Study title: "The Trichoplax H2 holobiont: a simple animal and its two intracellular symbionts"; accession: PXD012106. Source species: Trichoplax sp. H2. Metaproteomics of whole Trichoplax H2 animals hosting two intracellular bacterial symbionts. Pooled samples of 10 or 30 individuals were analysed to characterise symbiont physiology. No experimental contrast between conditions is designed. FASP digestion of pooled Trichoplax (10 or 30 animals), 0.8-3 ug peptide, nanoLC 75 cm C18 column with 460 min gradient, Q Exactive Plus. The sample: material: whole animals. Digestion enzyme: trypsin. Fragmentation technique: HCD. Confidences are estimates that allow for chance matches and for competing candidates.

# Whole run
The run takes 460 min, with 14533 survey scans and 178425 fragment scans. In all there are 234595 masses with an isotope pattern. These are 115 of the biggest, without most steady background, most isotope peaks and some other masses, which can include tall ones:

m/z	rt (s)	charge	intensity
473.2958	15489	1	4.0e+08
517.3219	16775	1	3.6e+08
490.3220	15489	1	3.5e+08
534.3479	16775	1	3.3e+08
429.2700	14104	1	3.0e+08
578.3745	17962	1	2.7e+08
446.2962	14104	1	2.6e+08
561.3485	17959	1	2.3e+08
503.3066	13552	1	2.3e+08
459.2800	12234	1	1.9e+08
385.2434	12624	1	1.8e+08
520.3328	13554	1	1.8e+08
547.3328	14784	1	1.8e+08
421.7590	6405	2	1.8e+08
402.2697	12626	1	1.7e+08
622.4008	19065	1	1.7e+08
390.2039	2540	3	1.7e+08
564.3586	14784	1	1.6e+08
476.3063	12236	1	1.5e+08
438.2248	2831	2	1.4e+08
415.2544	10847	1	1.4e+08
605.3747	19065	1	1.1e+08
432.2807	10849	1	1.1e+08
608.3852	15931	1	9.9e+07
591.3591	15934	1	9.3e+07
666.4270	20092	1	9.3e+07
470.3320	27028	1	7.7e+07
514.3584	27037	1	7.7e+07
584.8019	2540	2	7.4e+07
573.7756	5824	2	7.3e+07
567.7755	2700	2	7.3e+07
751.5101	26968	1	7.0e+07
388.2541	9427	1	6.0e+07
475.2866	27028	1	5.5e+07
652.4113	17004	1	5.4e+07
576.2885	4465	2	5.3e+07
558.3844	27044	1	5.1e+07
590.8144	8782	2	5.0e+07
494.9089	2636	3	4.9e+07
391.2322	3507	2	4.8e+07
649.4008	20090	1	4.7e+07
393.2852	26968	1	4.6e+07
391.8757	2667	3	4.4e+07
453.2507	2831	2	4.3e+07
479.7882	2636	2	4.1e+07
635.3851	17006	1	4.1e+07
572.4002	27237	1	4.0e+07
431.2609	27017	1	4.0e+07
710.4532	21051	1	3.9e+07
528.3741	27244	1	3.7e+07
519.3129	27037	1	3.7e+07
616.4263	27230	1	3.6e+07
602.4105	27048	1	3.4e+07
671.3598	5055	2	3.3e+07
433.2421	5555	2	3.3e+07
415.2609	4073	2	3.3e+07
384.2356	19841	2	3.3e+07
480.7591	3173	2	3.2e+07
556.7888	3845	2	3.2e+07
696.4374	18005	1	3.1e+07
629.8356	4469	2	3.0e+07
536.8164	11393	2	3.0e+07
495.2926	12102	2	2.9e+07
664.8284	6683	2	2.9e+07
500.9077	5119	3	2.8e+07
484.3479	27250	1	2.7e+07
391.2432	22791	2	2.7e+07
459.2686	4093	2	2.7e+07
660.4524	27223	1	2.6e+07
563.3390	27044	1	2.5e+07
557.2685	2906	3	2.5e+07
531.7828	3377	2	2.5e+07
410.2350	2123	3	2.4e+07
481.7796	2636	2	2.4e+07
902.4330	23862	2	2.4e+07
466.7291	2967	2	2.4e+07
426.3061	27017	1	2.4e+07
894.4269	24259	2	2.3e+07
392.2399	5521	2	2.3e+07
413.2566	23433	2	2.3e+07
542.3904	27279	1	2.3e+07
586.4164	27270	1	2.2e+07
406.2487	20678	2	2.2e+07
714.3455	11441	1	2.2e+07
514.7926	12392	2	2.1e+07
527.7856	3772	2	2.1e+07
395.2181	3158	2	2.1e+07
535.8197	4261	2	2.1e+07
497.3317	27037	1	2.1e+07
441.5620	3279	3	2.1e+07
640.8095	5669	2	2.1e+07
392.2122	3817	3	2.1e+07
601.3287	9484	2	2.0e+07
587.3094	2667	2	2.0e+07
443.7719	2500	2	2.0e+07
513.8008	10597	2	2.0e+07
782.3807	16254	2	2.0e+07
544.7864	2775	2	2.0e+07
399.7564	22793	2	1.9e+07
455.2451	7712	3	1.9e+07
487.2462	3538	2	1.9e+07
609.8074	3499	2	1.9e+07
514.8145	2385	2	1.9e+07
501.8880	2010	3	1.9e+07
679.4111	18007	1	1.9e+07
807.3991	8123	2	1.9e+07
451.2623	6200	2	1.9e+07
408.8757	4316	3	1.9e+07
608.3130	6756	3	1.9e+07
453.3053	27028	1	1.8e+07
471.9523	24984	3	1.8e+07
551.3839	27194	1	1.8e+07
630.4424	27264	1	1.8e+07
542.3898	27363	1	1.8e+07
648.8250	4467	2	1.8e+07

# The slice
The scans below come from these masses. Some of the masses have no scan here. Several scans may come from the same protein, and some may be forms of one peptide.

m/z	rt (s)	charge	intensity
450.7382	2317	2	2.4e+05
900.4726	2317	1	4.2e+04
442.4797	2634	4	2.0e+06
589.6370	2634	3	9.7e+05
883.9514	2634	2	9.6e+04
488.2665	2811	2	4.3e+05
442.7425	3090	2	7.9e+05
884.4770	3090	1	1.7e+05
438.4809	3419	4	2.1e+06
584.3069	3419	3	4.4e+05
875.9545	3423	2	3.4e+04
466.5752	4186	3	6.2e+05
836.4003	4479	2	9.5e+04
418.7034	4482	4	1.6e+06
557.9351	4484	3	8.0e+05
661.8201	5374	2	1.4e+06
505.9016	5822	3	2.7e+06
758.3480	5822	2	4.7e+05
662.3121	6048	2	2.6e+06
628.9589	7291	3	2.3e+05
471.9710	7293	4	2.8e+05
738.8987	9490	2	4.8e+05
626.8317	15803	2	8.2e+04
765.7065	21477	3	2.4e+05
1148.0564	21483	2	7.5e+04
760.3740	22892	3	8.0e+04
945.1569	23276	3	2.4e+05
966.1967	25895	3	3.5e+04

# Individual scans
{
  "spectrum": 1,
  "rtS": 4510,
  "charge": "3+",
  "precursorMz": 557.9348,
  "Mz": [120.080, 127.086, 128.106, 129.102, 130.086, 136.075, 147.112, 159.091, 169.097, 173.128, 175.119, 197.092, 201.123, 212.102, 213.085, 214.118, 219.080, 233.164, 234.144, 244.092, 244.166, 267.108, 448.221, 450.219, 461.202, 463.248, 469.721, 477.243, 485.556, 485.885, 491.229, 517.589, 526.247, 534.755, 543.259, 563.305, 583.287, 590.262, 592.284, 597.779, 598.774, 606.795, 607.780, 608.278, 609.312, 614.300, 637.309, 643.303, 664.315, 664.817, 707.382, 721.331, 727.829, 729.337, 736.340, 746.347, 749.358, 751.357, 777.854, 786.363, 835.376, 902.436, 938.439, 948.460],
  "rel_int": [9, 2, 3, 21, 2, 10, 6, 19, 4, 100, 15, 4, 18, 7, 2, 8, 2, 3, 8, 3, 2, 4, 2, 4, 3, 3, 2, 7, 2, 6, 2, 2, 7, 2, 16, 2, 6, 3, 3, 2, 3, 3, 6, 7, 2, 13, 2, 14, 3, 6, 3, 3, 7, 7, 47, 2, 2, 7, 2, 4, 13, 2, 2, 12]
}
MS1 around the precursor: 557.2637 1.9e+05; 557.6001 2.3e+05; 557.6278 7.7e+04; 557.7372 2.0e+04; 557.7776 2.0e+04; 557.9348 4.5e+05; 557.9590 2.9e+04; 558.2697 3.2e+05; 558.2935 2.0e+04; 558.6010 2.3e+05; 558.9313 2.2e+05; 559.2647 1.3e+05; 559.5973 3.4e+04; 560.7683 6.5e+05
Match: TVWAEHLNEEC[+57.0215]KR
Posterior probability: 99%
Labelled peaks:
* 175.12 = y1
* 463.25 = y3
* 592.28 = y4
* 721.33 = y5
* 835.38 = y6
* 948.46 = y7
* 543.26 = y8^2
* 607.78 = y9^2
* 643.30 = y10^2
* 736.34 = y11^2
* 491.23 = y11^3
* 201.12 = b2
* 534.76 = y8-NH3^2
* 598.77 = y9-H2O^2
* 727.83 = y11-NH3^2
* 173.13 = a2
* 244.09 = int. NE
* 267.11 = int. EH
* 159.09 = imm(W)
* 608.28 = y9^2 13C

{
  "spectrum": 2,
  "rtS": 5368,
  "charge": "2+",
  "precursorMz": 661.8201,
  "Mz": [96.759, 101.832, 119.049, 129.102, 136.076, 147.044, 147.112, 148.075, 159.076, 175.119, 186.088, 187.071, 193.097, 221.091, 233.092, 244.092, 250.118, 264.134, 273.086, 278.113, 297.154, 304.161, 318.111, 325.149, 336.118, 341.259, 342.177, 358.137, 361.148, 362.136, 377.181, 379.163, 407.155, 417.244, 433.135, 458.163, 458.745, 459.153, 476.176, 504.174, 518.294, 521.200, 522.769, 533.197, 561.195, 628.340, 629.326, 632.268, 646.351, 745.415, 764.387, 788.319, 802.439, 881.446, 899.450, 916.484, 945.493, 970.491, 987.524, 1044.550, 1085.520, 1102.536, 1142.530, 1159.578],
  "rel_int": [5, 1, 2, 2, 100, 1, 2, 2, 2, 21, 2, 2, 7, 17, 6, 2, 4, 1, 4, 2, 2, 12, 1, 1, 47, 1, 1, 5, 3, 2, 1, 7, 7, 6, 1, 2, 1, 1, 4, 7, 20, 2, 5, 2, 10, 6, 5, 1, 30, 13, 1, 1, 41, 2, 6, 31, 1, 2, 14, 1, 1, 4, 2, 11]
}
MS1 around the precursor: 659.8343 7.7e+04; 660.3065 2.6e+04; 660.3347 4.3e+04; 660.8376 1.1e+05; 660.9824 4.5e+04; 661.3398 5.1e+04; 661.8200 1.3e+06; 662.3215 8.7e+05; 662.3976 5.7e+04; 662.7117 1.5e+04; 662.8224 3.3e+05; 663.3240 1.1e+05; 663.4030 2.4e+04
Match: YGDANGVQTIER
Posterior probability: 99%
Labelled peaks:
* 175.12 = y1
* 304.16 = y2
* 417.24 = y3
* 518.29 = y4
* 646.35 = y5
* 745.42 = y6
* 802.44 = y7
* 916.48 = y8
* 458.75 = y8^2
* 987.52 = y9
* 1159.58 = y11
* 221.09 = b2
* 336.12 = b3
* 407.16 = b4
* 521.20 = b5
* 628.34 = y5-H2O
* 629.33 = y5-NH3
* 899.45 = y8-NH3
* 970.49 = y9-NH3
* 1085.52 = y10-NH3
* 318.11 = b3-H2O
* 504.17 = b5-NH3
* 561.20 = b6-NH3
* 788.32 = b8-NH3
* 193.10 = a2
* 379.16 = a4
* 159.08 = int. DA-CO
* 186.09 = int. AN
* 187.07 = int. DA
* 244.09 = int. GDA
* 342.18 = int. ANGV
* 358.14 = int. GDAN
* 136.08 = imm(Y)

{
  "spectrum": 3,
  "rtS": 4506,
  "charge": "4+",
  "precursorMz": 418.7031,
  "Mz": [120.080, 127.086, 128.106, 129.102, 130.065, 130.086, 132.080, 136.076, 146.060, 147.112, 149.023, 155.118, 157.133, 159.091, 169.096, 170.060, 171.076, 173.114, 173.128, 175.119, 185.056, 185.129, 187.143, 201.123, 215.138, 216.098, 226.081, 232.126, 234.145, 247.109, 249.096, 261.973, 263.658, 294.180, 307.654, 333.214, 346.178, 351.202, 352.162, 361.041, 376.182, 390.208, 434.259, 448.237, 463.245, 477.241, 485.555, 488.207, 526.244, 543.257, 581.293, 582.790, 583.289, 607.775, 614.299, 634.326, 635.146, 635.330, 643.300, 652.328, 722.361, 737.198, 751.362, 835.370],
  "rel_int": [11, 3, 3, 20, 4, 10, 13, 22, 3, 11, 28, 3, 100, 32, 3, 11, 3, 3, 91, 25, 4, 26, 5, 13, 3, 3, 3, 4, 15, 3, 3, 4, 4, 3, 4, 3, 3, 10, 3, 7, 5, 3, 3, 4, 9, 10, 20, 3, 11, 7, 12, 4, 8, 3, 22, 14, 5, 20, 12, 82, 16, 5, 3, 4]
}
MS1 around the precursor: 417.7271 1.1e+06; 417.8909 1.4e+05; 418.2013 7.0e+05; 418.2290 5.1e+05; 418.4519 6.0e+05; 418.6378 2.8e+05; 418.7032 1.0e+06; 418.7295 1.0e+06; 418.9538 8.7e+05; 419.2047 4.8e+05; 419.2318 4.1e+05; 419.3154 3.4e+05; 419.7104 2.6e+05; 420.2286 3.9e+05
Same neutral mass as scan 1, in a different charge state and at about the same time. Shared peaks include that scan's b2, y1, y3, y6, y8^2, y9^2 and y10^2.
Match: TVWAEHLNEEC[+57.0215]KR
Posterior probability: 99%
Labelled peaks:
* 175.12 = y1
* 463.25 = y3
* 232.13 = y3^2
* 835.37 = y6
* 543.26 = y8^2
* 607.78 = y9^2
* 643.30 = y10^2
* 201.12 = b2
* 352.16 = y5-H2O^2
* 173.13 = a2
* 159.09 = imm(W)

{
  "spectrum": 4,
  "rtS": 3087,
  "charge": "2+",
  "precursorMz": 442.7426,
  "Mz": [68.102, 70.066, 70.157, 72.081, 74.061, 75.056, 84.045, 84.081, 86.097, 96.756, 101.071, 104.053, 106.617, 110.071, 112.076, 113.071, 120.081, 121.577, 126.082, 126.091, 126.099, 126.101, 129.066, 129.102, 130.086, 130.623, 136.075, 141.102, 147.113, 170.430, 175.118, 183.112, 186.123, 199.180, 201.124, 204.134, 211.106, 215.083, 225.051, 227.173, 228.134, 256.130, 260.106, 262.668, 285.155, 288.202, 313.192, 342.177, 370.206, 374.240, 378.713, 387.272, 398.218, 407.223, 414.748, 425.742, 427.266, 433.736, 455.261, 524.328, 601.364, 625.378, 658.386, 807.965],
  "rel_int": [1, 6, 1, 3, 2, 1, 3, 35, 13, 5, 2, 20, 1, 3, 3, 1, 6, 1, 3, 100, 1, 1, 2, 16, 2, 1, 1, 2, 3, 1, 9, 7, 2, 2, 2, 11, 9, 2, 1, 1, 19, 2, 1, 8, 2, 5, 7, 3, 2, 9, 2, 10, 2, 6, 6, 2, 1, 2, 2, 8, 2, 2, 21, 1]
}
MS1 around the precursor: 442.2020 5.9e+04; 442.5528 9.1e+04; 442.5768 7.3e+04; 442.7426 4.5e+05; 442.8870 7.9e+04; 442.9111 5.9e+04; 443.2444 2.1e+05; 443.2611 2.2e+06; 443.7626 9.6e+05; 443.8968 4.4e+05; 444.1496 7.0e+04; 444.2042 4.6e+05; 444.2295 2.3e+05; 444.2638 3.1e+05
Match: AGMTHVLR
Posterior probability: 99%
Labelled peaks:
* 175.12 = y1
* 288.20 = y2
* 387.27 = y3
* 524.33 = y4
* 262.67 = y4^2
* 625.38 = y5
* 313.19 = y5^2
* 378.71 = y6^2
* 407.22 = y7^2
* 129.07 = b2
* 260.11 = b3
* 398.22 = y7-H2O^2
* 101.07 = a2
* 433.74 = prec-H2O^2
* 72.08 = imm(V)
* 74.06 = imm(T)
* 86.10 = imm(L/I)
* 104.05 = imm(M)
* 110.07 = imm(H)

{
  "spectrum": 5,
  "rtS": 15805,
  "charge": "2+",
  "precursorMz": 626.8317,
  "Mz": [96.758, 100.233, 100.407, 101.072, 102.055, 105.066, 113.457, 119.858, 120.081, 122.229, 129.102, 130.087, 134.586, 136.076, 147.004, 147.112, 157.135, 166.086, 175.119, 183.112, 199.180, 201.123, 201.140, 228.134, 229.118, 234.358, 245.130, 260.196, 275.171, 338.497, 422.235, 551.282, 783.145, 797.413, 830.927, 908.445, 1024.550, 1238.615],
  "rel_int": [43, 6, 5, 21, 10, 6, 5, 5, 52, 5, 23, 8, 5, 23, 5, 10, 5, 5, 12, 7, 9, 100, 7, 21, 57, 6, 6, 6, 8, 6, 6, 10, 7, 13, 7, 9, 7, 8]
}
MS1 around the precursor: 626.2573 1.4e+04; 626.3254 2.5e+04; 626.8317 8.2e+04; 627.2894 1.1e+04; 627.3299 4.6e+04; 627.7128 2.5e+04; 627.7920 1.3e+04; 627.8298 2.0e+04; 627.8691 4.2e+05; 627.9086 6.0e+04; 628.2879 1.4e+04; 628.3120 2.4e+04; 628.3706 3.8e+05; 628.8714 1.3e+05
Match: DIVQFVEFQK
Posterior probability: 99%
Labelled peaks:
* 147.11 = y1
* 275.17 = y2
* 422.24 = y3
* 551.28 = y4
* 797.41 = y6
* 1024.55 = y8
* 229.12 = b2
* 129.10 = y1-H2O
* 130.09 = y1-NH3
* 908.45 = y7-NH3
* 201.12 = a2
* 228.13 = int. VQ
* 101.07 = imm(Q)
* 102.06 = imm(E)
* 120.08 = imm(F)

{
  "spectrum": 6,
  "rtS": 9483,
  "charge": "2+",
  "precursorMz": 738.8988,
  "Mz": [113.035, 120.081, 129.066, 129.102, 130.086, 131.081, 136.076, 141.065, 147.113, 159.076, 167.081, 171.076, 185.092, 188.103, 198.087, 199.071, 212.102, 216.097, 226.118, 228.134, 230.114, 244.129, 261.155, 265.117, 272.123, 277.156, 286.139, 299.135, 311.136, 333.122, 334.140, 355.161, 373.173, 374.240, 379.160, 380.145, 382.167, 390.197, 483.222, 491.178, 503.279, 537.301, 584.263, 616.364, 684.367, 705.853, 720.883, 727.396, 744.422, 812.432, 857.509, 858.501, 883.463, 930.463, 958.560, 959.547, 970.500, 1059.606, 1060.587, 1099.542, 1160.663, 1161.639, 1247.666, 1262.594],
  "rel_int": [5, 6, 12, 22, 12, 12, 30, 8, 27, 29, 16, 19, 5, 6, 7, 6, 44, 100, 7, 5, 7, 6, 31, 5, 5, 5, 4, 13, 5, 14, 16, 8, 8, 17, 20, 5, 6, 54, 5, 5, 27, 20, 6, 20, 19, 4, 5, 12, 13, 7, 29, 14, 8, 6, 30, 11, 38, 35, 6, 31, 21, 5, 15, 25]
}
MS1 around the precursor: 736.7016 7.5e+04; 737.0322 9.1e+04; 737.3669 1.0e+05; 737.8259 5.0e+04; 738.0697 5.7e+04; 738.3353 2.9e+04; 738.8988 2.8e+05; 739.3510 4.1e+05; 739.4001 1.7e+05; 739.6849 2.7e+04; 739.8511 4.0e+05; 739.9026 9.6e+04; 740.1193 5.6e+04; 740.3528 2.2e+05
Match: ASASTTTLQLINEK
Posterior probability: 95%
Labelled peaks:
* 147.11 = y1
* 390.20 = y3
* 503.28 = y4
* 616.36 = y5
* 744.42 = y6
* 857.51 = y7
* 958.56 = y8
* 1059.61 = y9
* 1160.66 = y10
* 1247.67 = y11
* 159.08 = b2
* 230.11 = b3
* 129.10 = y1-H2O
* 130.09 = y1-NH3
* 373.17 = y3-NH3
* 727.40 = y6-NH3
* 141.07 = b2-H2O
* 212.10 = b3-H2O
* 299.14 = b4-H2O
* 131.08 = a2
* 228.13 = int. IN
Apparently also in the isolation window: TNYESAQFYLNK (2+), giving b2 216.10, y2 261.16, y3 374.24, b3 379.16, y4 537.30, y5 684.37, y6 812.43, y7 883.46, y8 970.50, y9 1099.54

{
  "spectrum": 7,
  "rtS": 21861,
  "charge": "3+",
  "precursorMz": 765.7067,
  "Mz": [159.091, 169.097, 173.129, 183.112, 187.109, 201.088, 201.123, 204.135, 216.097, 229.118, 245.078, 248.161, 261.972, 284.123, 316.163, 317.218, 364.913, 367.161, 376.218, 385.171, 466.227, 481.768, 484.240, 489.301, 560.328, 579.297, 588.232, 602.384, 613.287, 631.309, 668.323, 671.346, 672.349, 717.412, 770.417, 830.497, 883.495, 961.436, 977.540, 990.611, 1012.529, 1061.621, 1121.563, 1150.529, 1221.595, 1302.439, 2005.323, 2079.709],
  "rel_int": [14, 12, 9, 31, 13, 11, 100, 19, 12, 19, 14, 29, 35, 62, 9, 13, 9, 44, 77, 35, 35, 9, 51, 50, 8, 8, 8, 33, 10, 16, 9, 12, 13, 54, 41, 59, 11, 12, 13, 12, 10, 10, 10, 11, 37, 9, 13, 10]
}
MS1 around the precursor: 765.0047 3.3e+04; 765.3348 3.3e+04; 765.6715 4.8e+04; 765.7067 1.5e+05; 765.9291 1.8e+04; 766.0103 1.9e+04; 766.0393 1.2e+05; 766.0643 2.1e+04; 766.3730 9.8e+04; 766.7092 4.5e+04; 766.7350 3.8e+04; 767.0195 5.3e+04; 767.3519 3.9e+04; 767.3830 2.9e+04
Match: EVPADTVFSQDEM[+15.9949]IDIIGATK
Posterior probability: 99%
Labelled peaks:
* 248.16 = y2
* 376.22 = y4
* 489.30 = y5
* 602.38 = y6
* 717.41 = y7
* 830.50 = y8
* 977.54 = y9
* 1221.60 = y11
* 229.12 = b2
* 613.29 = b6
* 201.12 = a2
* 169.10 = int. PA
* 216.10 = int. SQ
* 245.08 = int. DE
* 284.12 = int. PAD
* 385.17 = int. PADT
* 484.24 = int. PADTV
* 631.31 = int. PADTVF

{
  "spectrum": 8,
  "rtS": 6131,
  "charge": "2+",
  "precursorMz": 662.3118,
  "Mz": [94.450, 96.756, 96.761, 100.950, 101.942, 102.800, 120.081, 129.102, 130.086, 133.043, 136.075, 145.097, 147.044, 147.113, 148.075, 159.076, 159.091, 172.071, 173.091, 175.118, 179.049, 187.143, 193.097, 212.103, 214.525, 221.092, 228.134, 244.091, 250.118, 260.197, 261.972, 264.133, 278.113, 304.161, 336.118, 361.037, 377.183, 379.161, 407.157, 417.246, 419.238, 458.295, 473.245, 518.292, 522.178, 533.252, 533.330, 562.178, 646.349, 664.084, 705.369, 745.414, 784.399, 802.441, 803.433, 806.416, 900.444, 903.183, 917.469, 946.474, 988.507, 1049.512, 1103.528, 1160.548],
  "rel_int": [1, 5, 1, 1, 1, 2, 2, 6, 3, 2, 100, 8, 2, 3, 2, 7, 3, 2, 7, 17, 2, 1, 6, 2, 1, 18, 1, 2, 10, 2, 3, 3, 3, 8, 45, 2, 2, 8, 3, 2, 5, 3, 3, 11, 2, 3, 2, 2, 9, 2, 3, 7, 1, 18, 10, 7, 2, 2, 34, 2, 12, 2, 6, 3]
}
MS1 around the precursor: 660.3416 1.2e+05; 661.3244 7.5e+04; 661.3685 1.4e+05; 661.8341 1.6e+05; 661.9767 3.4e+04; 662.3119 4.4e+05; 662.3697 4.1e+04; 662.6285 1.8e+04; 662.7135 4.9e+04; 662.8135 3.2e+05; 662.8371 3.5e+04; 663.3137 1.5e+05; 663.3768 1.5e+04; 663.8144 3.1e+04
Compared with scan 2, this peptide measures about 0.98 Da heavier. Shared peaks include that scan's b4, y1, y2, y3, y4, y5, y6 and y7. Moved by the same mass: that scan's b5 to 522.18, y8 to 917.47, y9 to 988.51, y11 to 1160.55.
Match: YGDAN[+0.9840]GVQTIER
Posterior probability: 99%
Labelled peaks:
* 175.12 = y1
* 304.16 = y2
* 417.25 = y3
* 518.29 = y4
* 646.35 = y5
* 745.41 = y6
* 802.44 = y7
* 917.47 = y8
* 988.51 = y9
* 1103.53 = y10
* 1160.55 = y11
* 221.09 = b2
* 336.12 = b3
* 407.16 = b4
* 522.18 = b5
* 900.44 = y8-NH3
* 562.18 = b6-NH3
* 193.10 = a2
* 379.16 = a4
* 228.13 = int. VQ
* 244.09 = int. GDA
* 136.08 = imm(Y)

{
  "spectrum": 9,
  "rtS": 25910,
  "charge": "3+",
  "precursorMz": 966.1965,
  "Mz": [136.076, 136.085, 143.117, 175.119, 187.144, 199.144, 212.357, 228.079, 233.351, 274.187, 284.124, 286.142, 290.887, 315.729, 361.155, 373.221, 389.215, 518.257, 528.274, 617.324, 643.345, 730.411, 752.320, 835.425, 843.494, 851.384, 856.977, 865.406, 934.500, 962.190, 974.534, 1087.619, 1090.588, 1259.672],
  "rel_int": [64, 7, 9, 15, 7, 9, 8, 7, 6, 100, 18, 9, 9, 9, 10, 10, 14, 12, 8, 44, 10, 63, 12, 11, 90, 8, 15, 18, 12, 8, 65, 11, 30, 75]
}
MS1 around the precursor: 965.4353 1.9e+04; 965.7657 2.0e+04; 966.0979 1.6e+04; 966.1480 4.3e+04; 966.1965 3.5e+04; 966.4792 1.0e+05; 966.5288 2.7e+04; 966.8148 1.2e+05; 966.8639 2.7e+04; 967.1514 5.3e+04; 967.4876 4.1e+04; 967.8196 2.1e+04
Match: EVVEAVTILETPPMVVVGVVGYIETPR
Posterior probability: 90%
Labelled peaks:
* 175.12 = y1
* 373.22 = y3
* 835.43 = y7
* 934.50 = y8
* 1090.59 = y10
* 856.98 = y16^2
* 528.27 = b5
* 136.08 = imm(Y)

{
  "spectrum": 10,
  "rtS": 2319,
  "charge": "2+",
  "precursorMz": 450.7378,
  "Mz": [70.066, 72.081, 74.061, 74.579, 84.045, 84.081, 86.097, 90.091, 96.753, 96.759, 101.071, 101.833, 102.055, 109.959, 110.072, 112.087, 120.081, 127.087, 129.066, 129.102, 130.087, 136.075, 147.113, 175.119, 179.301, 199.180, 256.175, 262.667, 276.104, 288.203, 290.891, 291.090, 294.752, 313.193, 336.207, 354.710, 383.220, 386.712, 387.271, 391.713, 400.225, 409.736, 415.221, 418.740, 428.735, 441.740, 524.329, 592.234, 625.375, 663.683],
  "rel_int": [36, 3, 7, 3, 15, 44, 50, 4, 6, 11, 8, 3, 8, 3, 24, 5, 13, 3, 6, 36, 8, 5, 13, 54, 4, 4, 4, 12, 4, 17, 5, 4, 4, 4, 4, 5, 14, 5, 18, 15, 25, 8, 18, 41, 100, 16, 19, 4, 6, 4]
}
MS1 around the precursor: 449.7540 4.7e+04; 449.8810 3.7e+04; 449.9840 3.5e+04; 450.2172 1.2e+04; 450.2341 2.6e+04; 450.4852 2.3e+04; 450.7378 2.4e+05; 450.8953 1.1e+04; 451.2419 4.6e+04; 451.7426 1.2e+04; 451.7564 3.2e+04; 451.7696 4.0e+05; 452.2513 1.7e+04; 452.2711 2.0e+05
Relative to scan 4, the neutral mass is about 15.99 Da heavier. Shared peaks include scan 4's b2, y1, y2, y3, y4, y4^2, y5 and y5^2. Moved by the same mass, divided by the ion's charge: scan 4's b3 to 276.10, y6^2 to 386.71, y7^2 to 415.22.
Match: AGM[+15.9949]THVLR
Posterior probability: 99%
Labelled peaks:
* 175.12 = y1
* 288.20 = y2
* 387.27 = y3
* 524.33 = y4
* 262.67 = y4^2
* 625.38 = y5
* 313.19 = y5^2
* 386.71 = y6^2
* 415.22 = y7^2
* 129.07 = b2
* 276.10 = b3
* 354.71 = y6-CH4SO^2
* 383.22 = y7-CH4SO^2
* 101.07 = a2
* 418.74 = prec-CH4SO^2
* 72.08 = imm(V)
* 74.06 = imm(T)
* 86.10 = imm(L/I)
* 110.07 = imm(H)
* 112.09 = imm(R-NH3)

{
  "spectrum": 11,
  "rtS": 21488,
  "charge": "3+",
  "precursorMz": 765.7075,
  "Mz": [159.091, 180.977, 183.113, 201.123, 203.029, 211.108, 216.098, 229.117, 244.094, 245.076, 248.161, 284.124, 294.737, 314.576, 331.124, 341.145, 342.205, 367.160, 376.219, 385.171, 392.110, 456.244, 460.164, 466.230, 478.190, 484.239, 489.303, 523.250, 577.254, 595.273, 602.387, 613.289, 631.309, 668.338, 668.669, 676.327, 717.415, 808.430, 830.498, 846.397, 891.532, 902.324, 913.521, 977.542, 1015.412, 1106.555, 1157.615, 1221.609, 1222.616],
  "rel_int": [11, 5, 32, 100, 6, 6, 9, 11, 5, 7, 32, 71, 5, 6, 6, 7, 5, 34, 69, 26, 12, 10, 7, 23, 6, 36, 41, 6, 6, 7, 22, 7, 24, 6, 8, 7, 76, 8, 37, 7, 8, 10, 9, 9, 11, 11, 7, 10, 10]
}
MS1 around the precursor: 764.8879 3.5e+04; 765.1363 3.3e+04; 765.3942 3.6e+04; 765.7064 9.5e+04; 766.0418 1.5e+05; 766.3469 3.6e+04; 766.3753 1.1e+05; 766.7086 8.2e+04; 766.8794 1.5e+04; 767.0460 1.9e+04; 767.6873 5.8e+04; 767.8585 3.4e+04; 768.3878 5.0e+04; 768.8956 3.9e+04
Same precursor as scan 7, but 6 min earlier. Shared peaks include scan 7's y2, y4, y5, y6, y7, y8, y9 and y11.
Match: EVPADTVFSQDEM[+15.9949]IDIIGATK
Posterior probability: 99%
Labelled peaks:
* 248.16 = y2
* 376.22 = y4
* 489.30 = y5
* 602.39 = y6
* 717.42 = y7
* 830.50 = y8
* 977.54 = y9
* 1221.61 = y11
* 229.12 = b2
* 613.29 = b6
* 211.11 = b2-H2O
* 595.27 = b6-H2O
* 201.12 = a2
* 216.10 = int. SQ
* 244.09 = int. QD
* 245.08 = int. DE
* 284.12 = int. PAD
* 331.12 = int. SQD
* 342.21 = int. IDI
* 385.17 = int. PADT
* 392.11 = int. DEM[+15.9949]
* 460.16 = int. SQDE
* 478.19 = int. FSQD
* 484.24 = int. PADTV
* 631.31 = int. PADTVF
* 1222.62 = y11 13C

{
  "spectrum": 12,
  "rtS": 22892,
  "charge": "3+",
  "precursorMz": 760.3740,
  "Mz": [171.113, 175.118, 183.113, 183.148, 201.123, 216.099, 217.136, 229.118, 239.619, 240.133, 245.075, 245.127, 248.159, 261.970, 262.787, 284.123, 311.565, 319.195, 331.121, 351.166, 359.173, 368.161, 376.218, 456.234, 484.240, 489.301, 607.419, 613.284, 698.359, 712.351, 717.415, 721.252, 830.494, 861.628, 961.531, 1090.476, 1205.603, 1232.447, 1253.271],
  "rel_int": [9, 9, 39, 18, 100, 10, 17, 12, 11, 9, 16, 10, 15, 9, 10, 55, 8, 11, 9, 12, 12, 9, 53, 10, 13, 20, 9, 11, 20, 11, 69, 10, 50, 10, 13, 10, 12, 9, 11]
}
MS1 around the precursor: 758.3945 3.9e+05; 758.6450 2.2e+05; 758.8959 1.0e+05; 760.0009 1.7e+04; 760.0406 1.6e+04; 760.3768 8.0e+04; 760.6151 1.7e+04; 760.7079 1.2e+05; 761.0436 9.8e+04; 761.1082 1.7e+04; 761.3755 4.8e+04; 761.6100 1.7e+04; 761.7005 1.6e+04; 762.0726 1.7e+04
Relative to scan 7, the neutral mass is about 16.00 Da lighter. Recurring here: scan 7's b2, b6, y2, y4, y5, y7 and y8. Shifted by that mass: scan 7's y9 to 961.53, y11 to 1205.60.
Match: EVPADTVFSQDEMIDIIGATK
Posterior probability: 99%
Labelled peaks:
* 248.16 = y2
* 319.20 = y3
* 376.22 = y4
* 489.30 = y5
* 717.42 = y7
* 830.49 = y8
* 961.53 = y9
* 1205.60 = y11
* 229.12 = b2
* 613.28 = b6
* 712.35 = b7
* 201.12 = a2
* 171.11 = int. IG
* 216.10 = int. SQ
* 245.08 = int. DE
* 284.12 = int. PAD
* 331.12 = int. SQD
* 484.24 = int. PADTV

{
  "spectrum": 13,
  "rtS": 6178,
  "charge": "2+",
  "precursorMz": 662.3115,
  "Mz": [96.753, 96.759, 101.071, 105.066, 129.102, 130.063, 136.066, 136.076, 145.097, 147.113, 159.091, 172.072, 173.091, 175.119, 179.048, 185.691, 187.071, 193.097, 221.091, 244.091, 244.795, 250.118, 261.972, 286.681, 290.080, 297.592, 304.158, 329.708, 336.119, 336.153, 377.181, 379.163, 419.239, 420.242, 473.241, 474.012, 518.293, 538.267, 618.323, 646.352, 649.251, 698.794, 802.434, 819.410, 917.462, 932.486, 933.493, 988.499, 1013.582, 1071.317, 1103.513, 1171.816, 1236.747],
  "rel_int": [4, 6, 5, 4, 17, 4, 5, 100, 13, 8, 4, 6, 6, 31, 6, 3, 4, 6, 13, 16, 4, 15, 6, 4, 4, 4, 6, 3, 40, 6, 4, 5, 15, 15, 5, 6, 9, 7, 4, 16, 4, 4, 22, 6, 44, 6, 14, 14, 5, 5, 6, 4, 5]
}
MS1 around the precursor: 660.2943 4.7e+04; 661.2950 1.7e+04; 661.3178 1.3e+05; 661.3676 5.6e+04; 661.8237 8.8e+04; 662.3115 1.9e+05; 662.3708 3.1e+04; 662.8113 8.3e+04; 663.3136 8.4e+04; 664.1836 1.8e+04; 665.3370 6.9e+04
Same precursor as scan 8. Recurring here: scan 8's y1, y2, y4, y5, y7, y8, y9 and y10.
Match: YGDAN[+0.9840]GVQTIER
Posterior probability: 99%
Labelled peaks:
* 175.12 = y1
* 304.16 = y2
* 518.29 = y4
* 646.35 = y5
* 802.43 = y7
* 917.46 = y8
* 988.50 = y9
* 1103.51 = y10
* 221.09 = b2
* 336.12 = b3
* 193.10 = a2
* 187.07 = int. DA
* 244.09 = int. GDA
* 101.07 = imm(Q)
* 136.08 = imm(Y)

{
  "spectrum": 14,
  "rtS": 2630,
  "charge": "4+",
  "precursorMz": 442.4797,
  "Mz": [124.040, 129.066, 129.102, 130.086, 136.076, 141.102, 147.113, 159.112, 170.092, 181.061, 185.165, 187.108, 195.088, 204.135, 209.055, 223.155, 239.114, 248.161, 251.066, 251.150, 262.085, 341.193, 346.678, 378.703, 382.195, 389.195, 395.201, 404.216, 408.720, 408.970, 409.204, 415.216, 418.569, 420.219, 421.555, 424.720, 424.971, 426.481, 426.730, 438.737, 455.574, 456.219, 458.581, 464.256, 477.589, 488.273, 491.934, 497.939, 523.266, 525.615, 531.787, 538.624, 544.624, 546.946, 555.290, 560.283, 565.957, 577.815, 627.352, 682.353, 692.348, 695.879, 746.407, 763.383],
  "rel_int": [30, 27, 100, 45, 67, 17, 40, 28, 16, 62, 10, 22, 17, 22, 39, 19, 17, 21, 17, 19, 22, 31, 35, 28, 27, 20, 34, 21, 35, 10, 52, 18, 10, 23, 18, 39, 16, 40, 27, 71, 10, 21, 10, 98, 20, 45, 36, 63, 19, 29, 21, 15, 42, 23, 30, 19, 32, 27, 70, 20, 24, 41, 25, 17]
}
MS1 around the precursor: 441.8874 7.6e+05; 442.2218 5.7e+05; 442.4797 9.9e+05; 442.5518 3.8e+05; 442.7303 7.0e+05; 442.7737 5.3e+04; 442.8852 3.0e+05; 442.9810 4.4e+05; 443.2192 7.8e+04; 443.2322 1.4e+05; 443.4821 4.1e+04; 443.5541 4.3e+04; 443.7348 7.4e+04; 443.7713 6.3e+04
Relative to scan 10, the neutral mass is about 866.43 Da heavier. The peaks in common include scan 10's b2. Shifted by that mass, divided by the ion's charge: scan 10's y4^2 to 695.88 (y12^2 here), y5^2 to 746.41 (y13^2 here).
Match: AGM[+15.9949]THVLREPDRPGSK
Posterior probability: 99%
Labelled peaks:
* 147.11 = y1
* 378.70 = y7^2
* 577.82 = y10^2
* 627.35 = y11^2
* 418.57 = y11^3
* 695.88 = y12^2
* 464.26 = y12^3
* 746.41 = y13^2
* 497.94 = y13^3
* 546.95 = y14^3
* 565.96 = y15^3
* 424.72 = y15^4
* 129.07 = b2
* 129.10 = y1-H2O
* 130.09 = y1-NH3
* 426.48 = prec-CH4SO^4
* 424.97 = y15^4 13C
* 426.73 = prec-CH4SO^4 13C

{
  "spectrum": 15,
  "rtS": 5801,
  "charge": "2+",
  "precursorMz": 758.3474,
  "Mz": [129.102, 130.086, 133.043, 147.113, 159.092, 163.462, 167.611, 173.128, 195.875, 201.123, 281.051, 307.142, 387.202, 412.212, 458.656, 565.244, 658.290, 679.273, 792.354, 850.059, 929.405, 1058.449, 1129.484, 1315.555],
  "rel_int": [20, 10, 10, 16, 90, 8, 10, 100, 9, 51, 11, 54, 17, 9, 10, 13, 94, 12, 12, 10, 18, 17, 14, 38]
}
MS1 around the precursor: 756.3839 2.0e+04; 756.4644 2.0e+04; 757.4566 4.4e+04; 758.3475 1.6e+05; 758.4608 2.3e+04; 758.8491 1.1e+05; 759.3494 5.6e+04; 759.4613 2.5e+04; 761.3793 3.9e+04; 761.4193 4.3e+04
Compared with scan 1, the neutral mass is about 156.10 Da lighter. Shared peaks include that scan's b2. Moved by the same mass, divided by the ion's charge: scan 1's y3 to 307.14 (y2 here), y6 to 679.27 (y5 here), y7 to 792.35 (y6 here), y10^2 to 565.24 (y9^2 here), y11^2 to 658.29 (y10^2 here).
Match: TVWAEHLNEEC[+57.0215]K
Posterior probability: 99%
Labelled peaks:
* 147.11 = y1
* 307.14 = y2
* 679.27 = y5
* 792.35 = y6
* 929.41 = y7
* 1058.45 = y8
* 1129.48 = y9
* 565.24 = y9^2
* 1315.56 = y10
* 658.29 = y10^2
* 201.12 = b2
* 387.20 = b3
* 129.10 = y1-H2O
* 130.09 = y1-NH3
* 173.13 = a2
* 133.04 = imm(C(cam))
* 159.09 = imm(W)

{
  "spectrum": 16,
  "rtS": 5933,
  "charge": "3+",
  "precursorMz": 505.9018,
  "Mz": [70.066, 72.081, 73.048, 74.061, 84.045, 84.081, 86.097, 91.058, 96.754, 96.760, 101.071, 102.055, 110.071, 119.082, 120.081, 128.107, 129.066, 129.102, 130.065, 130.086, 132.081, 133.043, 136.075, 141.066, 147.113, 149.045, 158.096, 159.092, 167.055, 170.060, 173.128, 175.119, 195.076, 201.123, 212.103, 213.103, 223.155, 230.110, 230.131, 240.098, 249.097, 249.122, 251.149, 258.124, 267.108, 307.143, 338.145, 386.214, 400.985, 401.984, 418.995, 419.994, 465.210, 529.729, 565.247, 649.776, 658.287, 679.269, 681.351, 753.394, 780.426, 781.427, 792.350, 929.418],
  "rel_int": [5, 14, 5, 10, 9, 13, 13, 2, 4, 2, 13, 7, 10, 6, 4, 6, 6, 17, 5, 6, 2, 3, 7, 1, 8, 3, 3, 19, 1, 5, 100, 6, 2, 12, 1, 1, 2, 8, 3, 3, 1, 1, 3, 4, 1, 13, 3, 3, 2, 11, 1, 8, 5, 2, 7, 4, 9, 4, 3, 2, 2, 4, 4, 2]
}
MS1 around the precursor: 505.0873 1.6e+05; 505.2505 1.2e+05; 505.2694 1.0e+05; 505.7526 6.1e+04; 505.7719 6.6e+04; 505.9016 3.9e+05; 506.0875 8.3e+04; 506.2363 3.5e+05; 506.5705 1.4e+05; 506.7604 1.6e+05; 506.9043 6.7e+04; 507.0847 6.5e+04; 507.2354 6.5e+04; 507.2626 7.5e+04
Same neutral mass as scan 15, at another charge, but 2 min later. Recurring here: scan 15's b2, y1, y2, y5, y6, y7, y9^2 and y10^2.
Match: TVWAEHLNEEC[+57.0215]K
Posterior probability: 99%
Labelled peaks:
* 147.11 = y1
* 74.06 = y1^2
* 307.14 = y2
* 679.27 = y5
* 792.35 = y6
* 929.42 = y7
* 465.21 = y7^2
* 529.73 = y8^2
* 565.25 = y9^2
* 658.29 = y10^2
* 201.12 = b2
* 129.10 = y1-H2O
* 130.09 = y1-NH3
* 649.78 = y10-NH3^2
* 173.13 = a2
* 223.16 = int. HL-CO
* 249.10 = int. EH-H2O
* 251.15 = int. HL
* 258.12 = int. WA
* 267.11 = int. EH
* 338.15 = int. AEH
* 72.08 = imm(V)
* 84.05 = imm(E-H2O)
* 84.08 = imm(K-NH3)
* 86.10 = imm(L/I)
* 102.06 = imm(E)
* 110.07 = imm(H)
* 133.04 = imm(C(cam))
* 159.09 = imm(W)

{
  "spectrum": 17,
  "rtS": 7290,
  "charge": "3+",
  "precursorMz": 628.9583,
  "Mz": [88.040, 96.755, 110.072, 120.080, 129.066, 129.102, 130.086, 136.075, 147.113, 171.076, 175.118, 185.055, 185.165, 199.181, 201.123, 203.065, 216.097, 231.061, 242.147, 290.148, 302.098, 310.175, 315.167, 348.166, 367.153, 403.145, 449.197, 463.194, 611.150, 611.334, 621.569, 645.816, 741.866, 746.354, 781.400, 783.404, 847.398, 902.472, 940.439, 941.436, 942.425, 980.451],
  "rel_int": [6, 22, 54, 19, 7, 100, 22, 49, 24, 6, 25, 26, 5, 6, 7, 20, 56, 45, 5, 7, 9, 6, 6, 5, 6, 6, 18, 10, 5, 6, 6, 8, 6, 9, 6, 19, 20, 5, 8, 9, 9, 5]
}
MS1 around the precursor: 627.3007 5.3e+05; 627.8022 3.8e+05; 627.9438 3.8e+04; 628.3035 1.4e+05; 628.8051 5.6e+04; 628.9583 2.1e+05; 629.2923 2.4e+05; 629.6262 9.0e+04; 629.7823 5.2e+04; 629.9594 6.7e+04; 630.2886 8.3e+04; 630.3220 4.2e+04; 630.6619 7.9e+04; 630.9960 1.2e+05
Match: DDATKPC[+57.0215]HLTAFM[+15.9949]AYK
Posterior probability: 99%
Labelled peaks:
* 147.11 = y1
* 310.18 = y2
* 746.35 = y6
* 847.40 = y7
* 741.87 = y12^2
* 231.06 = b2
* 302.10 = b3
* 403.15 = b4
* 463.19 = b8^2
* 129.10 = y1-H2O
* 130.09 = y1-NH3
* 783.40 = y7-CH4SO
* 88.04 = a1
* 203.07 = a2
* 110.07 = imm(H)
* 120.08 = imm(F)
* 136.08 = imm(Y)

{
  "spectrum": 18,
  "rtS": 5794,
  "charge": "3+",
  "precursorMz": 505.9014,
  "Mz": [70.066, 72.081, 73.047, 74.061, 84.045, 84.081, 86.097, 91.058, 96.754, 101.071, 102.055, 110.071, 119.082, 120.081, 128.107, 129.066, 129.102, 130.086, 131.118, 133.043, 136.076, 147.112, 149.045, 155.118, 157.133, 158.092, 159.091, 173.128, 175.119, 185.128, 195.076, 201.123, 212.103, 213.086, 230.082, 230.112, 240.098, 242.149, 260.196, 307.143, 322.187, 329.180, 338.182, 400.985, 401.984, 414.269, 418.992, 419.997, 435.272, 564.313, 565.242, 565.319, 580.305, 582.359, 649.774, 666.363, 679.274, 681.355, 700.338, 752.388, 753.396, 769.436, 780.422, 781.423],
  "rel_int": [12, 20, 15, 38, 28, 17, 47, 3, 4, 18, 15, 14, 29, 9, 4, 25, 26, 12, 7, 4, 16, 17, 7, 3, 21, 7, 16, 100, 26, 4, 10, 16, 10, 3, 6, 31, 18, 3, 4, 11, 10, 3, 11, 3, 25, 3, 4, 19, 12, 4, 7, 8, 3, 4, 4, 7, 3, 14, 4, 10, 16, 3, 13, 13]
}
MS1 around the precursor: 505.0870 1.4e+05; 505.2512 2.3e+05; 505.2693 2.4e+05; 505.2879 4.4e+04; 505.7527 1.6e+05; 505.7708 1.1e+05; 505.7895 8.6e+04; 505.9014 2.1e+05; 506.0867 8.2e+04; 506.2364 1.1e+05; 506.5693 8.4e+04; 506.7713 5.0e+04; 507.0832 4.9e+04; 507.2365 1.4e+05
Same precursor as scan 16, but 2 min earlier. Shared peaks include scan 16's b2, y1, y1^2, y2, y5 and y9^2.
Match: TVWAEHLNEEC[+57.0215]K
Posterior probability: 90%
Labelled peaks:
* 147.11 = y1
* 74.06 = y1^2
* 307.14 = y2
* 679.27 = y5
* 565.24 = y9^2
* 201.12 = b2
* 129.10 = y1-H2O
* 130.09 = y1-NH3
* 649.77 = y10-NH3^2
* 173.13 = a2
* 72.08 = imm(V)
* 84.05 = imm(E-H2O)
* 84.08 = imm(K-NH3)
* 86.10 = imm(L/I)
* 102.06 = imm(E)
* 110.07 = imm(H)
* 133.04 = imm(C(cam))
* 159.09 = imm(W)
Apparently also in the isolation window: TQVTIEYR (2+), giving y1 175.12, b2 230.11, b3 329.18, y2 338.18, y4 580.31, y5 681.36, y6 780.42

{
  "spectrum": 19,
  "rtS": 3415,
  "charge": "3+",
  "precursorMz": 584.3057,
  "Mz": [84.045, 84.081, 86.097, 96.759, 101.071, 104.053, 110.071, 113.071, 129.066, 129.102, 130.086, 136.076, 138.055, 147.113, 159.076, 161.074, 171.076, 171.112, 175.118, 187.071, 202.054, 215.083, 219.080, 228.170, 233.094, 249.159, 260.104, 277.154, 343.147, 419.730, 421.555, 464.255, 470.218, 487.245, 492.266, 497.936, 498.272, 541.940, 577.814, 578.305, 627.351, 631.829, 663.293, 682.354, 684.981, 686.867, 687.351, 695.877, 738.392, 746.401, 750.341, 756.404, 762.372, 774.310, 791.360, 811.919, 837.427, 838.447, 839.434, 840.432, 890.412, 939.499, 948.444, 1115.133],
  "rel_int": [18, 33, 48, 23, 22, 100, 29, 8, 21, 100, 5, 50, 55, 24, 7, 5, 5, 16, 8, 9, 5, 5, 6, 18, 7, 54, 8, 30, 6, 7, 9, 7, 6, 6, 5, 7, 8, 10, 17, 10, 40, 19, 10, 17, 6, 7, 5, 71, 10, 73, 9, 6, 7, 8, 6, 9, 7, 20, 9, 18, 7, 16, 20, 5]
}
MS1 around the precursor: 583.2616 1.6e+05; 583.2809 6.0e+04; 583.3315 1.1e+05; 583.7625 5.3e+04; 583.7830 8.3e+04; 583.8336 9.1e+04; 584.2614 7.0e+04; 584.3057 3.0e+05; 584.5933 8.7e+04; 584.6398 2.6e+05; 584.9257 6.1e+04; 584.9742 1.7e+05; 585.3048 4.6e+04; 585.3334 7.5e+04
Compared with scan 14, this peptide measures about 15.99 Da lighter. Recurring here: scan 14's b2, y1, y10^2, y11^2, y12^2, y13^2 and y13^3.
Match: AGMTHVLREPDRPGSK
Posterior probability: 99%
Labelled peaks:
* 147.11 = y1
* 756.40 = y7
* 577.81 = y10^2
* 627.35 = y11^2
* 695.88 = y12^2
* 746.40 = y13^2
* 497.94 = y13^3
* 811.92 = y14^2
* 840.43 = y15^2
* 129.07 = b2
* 260.10 = b3
* 682.35 = b12^2
* 129.10 = y1-H2O
* 130.09 = y1-NH3
* 738.39 = y7-H2O
* 686.87 = y12-H2O^2
* 343.15 = b4-H2O
* 101.07 = a2
* 578.31 = prec-H2O^3
* 215.08 = int. MT-H2O
* 233.09 = int. MT
* 84.05 = imm(E-H2O)
* 84.08 = imm(K-NH3)
* 86.10 = imm(L/I)
* 104.05 = imm(M)
* 110.07 = imm(H)
* 498.27 = y13^3 13C

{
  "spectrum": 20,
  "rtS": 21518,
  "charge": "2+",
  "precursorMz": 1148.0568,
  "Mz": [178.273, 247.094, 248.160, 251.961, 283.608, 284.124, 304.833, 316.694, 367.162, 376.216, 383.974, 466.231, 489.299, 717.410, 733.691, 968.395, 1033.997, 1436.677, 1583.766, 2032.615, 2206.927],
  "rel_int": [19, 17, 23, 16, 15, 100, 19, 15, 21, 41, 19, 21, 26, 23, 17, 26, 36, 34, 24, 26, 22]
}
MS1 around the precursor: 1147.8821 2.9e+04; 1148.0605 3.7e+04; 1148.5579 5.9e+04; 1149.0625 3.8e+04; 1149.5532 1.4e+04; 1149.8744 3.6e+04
The same neutral mass as scan 7, at another charge, but 6 min earlier. Shared peaks include scan 7's y2, y4, y5 and y7.
Match: EVPADTVFSQDEM[+15.9949]IDIIGATK
Posterior probability: 90%
Labelled peaks:
* 248.16 = y2
* 376.22 = y4
* 489.30 = y5
* 717.41 = y7
* 1436.68 = y13
* 1583.77 = y14
* 1034.00 = y19^2
* 284.12 = int. PAD

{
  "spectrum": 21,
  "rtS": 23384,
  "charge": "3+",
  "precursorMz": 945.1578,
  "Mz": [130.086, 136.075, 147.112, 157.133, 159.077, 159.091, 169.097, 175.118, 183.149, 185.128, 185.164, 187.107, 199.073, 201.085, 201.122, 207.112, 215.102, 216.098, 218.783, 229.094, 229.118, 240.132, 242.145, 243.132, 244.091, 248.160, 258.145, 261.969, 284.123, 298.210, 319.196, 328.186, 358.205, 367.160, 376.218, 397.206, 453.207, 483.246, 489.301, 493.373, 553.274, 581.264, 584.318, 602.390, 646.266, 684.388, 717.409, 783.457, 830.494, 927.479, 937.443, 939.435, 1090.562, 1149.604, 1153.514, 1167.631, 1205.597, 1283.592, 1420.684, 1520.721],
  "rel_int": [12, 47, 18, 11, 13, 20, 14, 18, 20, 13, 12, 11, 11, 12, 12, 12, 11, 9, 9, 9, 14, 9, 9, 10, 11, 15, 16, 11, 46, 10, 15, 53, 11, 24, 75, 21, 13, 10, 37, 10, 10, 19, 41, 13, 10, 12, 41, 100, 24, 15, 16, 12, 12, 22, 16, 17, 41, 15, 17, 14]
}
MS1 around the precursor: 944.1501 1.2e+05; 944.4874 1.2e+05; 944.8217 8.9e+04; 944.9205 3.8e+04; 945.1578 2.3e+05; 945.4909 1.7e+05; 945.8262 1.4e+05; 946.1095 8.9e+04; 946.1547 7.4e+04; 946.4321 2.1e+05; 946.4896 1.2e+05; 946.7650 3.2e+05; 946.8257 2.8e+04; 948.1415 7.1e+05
Compared with scan 12, this peptide measures about 554.35 Da heavier. Recurring here: that scan's y2, y3, y4, y5, y7, y8 and y11. Shifted by that mass: that scan's b2 to 783.46 (b7 here), b6 to 1167.63 (b11 here).
Match: ALLEKEVPADTVFSQDEMIDIIGATK
Posterior probability: 99%
Labelled peaks:
* 147.11 = y1
* 248.16 = y2
* 319.20 = y3
* 376.22 = y4
* 489.30 = y5
* 602.39 = y6
* 717.41 = y7
* 830.49 = y8
* 1090.56 = y10
* 1205.60 = y11
* 1420.68 = y13
* 185.13 = b2
* 298.21 = b3
* 684.39 = b6
* 783.46 = b7
* 1167.63 = b11
* 584.32 = b11^2
* 130.09 = y1-NH3
* 358.21 = y4-H2O
* 1149.60 = b11-H2O
* 157.13 = a2
* 169.10 = int. PA
* 201.12 = int. TV
* 216.10 = int. SQ
* 229.12 = int. EV
* 240.13 = int. EK-H2O
* 243.13 = int. LE
* 244.09 = int. QD
* 258.15 = int. EK
* 284.12 = int. PAD
* 397.21 = int. EVPA

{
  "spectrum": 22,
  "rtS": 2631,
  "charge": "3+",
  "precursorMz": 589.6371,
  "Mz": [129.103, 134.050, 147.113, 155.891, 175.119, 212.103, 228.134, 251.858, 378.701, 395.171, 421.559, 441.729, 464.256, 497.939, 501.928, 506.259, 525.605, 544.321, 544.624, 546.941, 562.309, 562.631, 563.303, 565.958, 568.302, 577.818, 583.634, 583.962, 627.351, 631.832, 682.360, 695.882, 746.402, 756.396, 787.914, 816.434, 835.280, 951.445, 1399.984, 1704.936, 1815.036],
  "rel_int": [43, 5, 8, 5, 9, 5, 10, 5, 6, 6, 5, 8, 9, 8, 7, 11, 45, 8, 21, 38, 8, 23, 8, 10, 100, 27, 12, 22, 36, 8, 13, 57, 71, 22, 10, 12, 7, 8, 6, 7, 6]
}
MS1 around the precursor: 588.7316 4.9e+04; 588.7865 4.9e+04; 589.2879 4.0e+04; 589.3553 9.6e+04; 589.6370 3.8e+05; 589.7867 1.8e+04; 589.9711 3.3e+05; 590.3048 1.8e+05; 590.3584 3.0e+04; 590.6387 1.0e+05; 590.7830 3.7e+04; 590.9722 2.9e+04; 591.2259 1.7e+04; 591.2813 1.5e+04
Same neutral mass as scan 14, at another charge and at about the same time. The peaks in common include scan 14's y1, y7^2, y10^2, y11^2, y12^2, y13^2, y13^3 and y15^3.
Match: AGM[+15.9949]THVLREPDRPGSK
Posterior probability: 99%
Labelled peaks:
* 147.11 = y1
* 544.32 = y5
* 756.40 = y7
* 378.70 = y7^2
* 577.82 = y10^2
* 627.35 = y11^2
* 695.88 = y12^2
* 746.40 = y13^2
* 497.94 = y13^3
* 565.96 = y15^3
* 441.73 = b8^2
* 506.26 = b9^2
* 129.10 = y1-H2O
* 212.10 = b3-CH4SO
* 568.30 = prec-CH4SO^3
* 583.63 = prec-H2O^3
* 583.96 = prec-NH3^3

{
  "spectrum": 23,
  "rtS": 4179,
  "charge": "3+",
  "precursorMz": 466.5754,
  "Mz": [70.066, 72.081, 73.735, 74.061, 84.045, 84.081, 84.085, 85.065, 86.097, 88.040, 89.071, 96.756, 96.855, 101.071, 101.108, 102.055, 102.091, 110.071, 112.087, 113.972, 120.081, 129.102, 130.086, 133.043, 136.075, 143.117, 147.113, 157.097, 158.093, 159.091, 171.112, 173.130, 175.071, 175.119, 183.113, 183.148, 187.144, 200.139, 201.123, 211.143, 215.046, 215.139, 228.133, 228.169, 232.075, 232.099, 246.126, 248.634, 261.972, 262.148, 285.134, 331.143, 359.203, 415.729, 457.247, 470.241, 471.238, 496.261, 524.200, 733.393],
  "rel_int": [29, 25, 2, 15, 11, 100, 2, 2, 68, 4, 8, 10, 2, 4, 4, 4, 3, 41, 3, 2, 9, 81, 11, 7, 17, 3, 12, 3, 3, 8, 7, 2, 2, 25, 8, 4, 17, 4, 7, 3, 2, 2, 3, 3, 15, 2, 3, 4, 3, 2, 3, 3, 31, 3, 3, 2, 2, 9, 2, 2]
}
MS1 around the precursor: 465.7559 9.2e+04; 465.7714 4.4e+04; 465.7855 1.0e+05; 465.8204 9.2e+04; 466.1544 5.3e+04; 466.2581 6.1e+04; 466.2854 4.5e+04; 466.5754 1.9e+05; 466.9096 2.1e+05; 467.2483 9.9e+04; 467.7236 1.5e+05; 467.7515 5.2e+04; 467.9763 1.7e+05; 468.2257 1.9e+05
Match: KVAC[+57.0215]IGSWHPSR
Posterior probability: 99%
Labelled peaks:
* 175.12 = y1
* 262.15 = y2
* 359.20 = y3
* 496.26 = y4
* 248.63 = y4^2
* 470.24 = y8^2
* 228.17 = b2
* 158.09 = y1-NH3
* 211.14 = b2-NH3
* 101.11 = a1
* 331.14 = int. VAC[+57.0215]
* 70.07 = imm(P)
* 72.08 = imm(V)
* 84.08 = imm(K-NH3)
* 86.10 = imm(L/I)
* 110.07 = imm(H)
* 112.09 = imm(R-NH3)
* 133.04 = imm(C(cam))
* 159.09 = imm(W)

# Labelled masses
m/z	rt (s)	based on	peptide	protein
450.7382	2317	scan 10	AGM[+15.9949]THVLR	60S ribosomal protein L3 (B3RMI6)
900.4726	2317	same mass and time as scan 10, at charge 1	AGM[+15.9949]THVLR	60S ribosomal protein L3 (B3RMI6)
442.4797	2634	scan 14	AGM[+15.9949]THVLREPDRPGSK	60S ribosomal protein L3 (B3RMI6)
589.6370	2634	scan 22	AGM[+15.9949]THVLREPDRPGSK	60S ribosomal protein L3 (B3RMI6)
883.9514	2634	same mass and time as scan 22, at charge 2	AGM[+15.9949]THVLREPDRPGSK	60S ribosomal protein L3 (B3RMI6)
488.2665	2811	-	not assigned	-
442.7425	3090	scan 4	AGMTHVLR	60S ribosomal protein L3 (B3RMI6)
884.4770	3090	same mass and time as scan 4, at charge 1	AGMTHVLR	60S ribosomal protein L3 (B3RMI6)
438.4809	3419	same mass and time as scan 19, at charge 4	AGMTHVLREPDRPGSK	60S ribosomal protein L3 (B3RMI6)
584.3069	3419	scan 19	AGMTHVLREPDRPGSK	60S ribosomal protein L3 (B3RMI6)
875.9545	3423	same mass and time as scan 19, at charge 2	AGMTHVLREPDRPGSK	60S ribosomal protein L3 (B3RMI6)
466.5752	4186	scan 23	KVAC[+57.0215]IGSWHPSR	60S ribosomal protein L3 (B3RMI6)
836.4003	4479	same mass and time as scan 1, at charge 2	TVWAEHLNEEC[+57.0215]KR	60S ribosomal protein L3 (B3RMI6)
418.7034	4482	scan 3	TVWAEHLNEEC[+57.0215]KR	60S ribosomal protein L3 (B3RMI6)
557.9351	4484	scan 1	TVWAEHLNEEC[+57.0215]KR	60S ribosomal protein L3 (B3RMI6)
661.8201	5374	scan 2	YGDANGVQTIER	60S ribosomal protein L3 (B3RMI6)
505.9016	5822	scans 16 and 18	TVWAEHLNEEC[+57.0215]K	60S ribosomal protein L3 (B3RMI6)
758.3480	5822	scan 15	TVWAEHLNEEC[+57.0215]K	60S ribosomal protein L3 (B3RMI6)
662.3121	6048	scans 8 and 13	YGDAN[+0.9840]GVQTIER	60S ribosomal protein L3 (B3RMI6)
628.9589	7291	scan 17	DDATKPC[+57.0215]HLTAFM[+15.9949]AYK	60S ribosomal protein L3 (B3RMI6)
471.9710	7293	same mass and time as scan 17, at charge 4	DDATKPC[+57.0215]HLTAFM[+15.9949]AYK	60S ribosomal protein L3 (B3RMI6)
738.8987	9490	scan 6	ASASTTTLQLINEK	C2 domain-containing protein (B3SD96)
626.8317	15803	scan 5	DIVQFVEFQK	C2 domain-containing protein (B3SD96)
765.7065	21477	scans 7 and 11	EVPADTVFSQDEM[+15.9949]IDIIGATK	60S ribosomal protein L3 (B3RMI6)
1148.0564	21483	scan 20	EVPADTVFSQDEM[+15.9949]IDIIGATK	60S ribosomal protein L3 (B3RMI6)
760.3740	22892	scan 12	EVPADTVFSQDEMIDIIGATK	60S ribosomal protein L3 (B3RMI6)
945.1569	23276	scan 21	ALLEKEVPADTVFSQDEMIDIIGATK	60S ribosomal protein L3 (B3RMI6)
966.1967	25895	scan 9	EVVEAVTILETPPMVVVGVVGYIETPR	60S ribosomal protein L3 (B3RMI6)

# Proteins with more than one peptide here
- Scans 1, 2, 3, 4, 7, 8, 9, 10, 11, 12, 13, 14, 15, 16, 17, 18, 19, 20, 21, 22 and 23: 10 peptides of 60S ribosomal protein L3 (TRIADDRAFT_63703, B3RMI6, Trichoplax adhaerens). These scans cover residues 41-72, 77-103, 110-122, 143-154, 205-230 and 256-267 of its 399 residues.
- Scans 5 and 6: 2 peptides of C2 domain-containing protein (TRIADDRAFT_62253, B3SD96, Trichoplax adhaerens). These scans cover residues 128-141 and 382-391 of its 433 residues.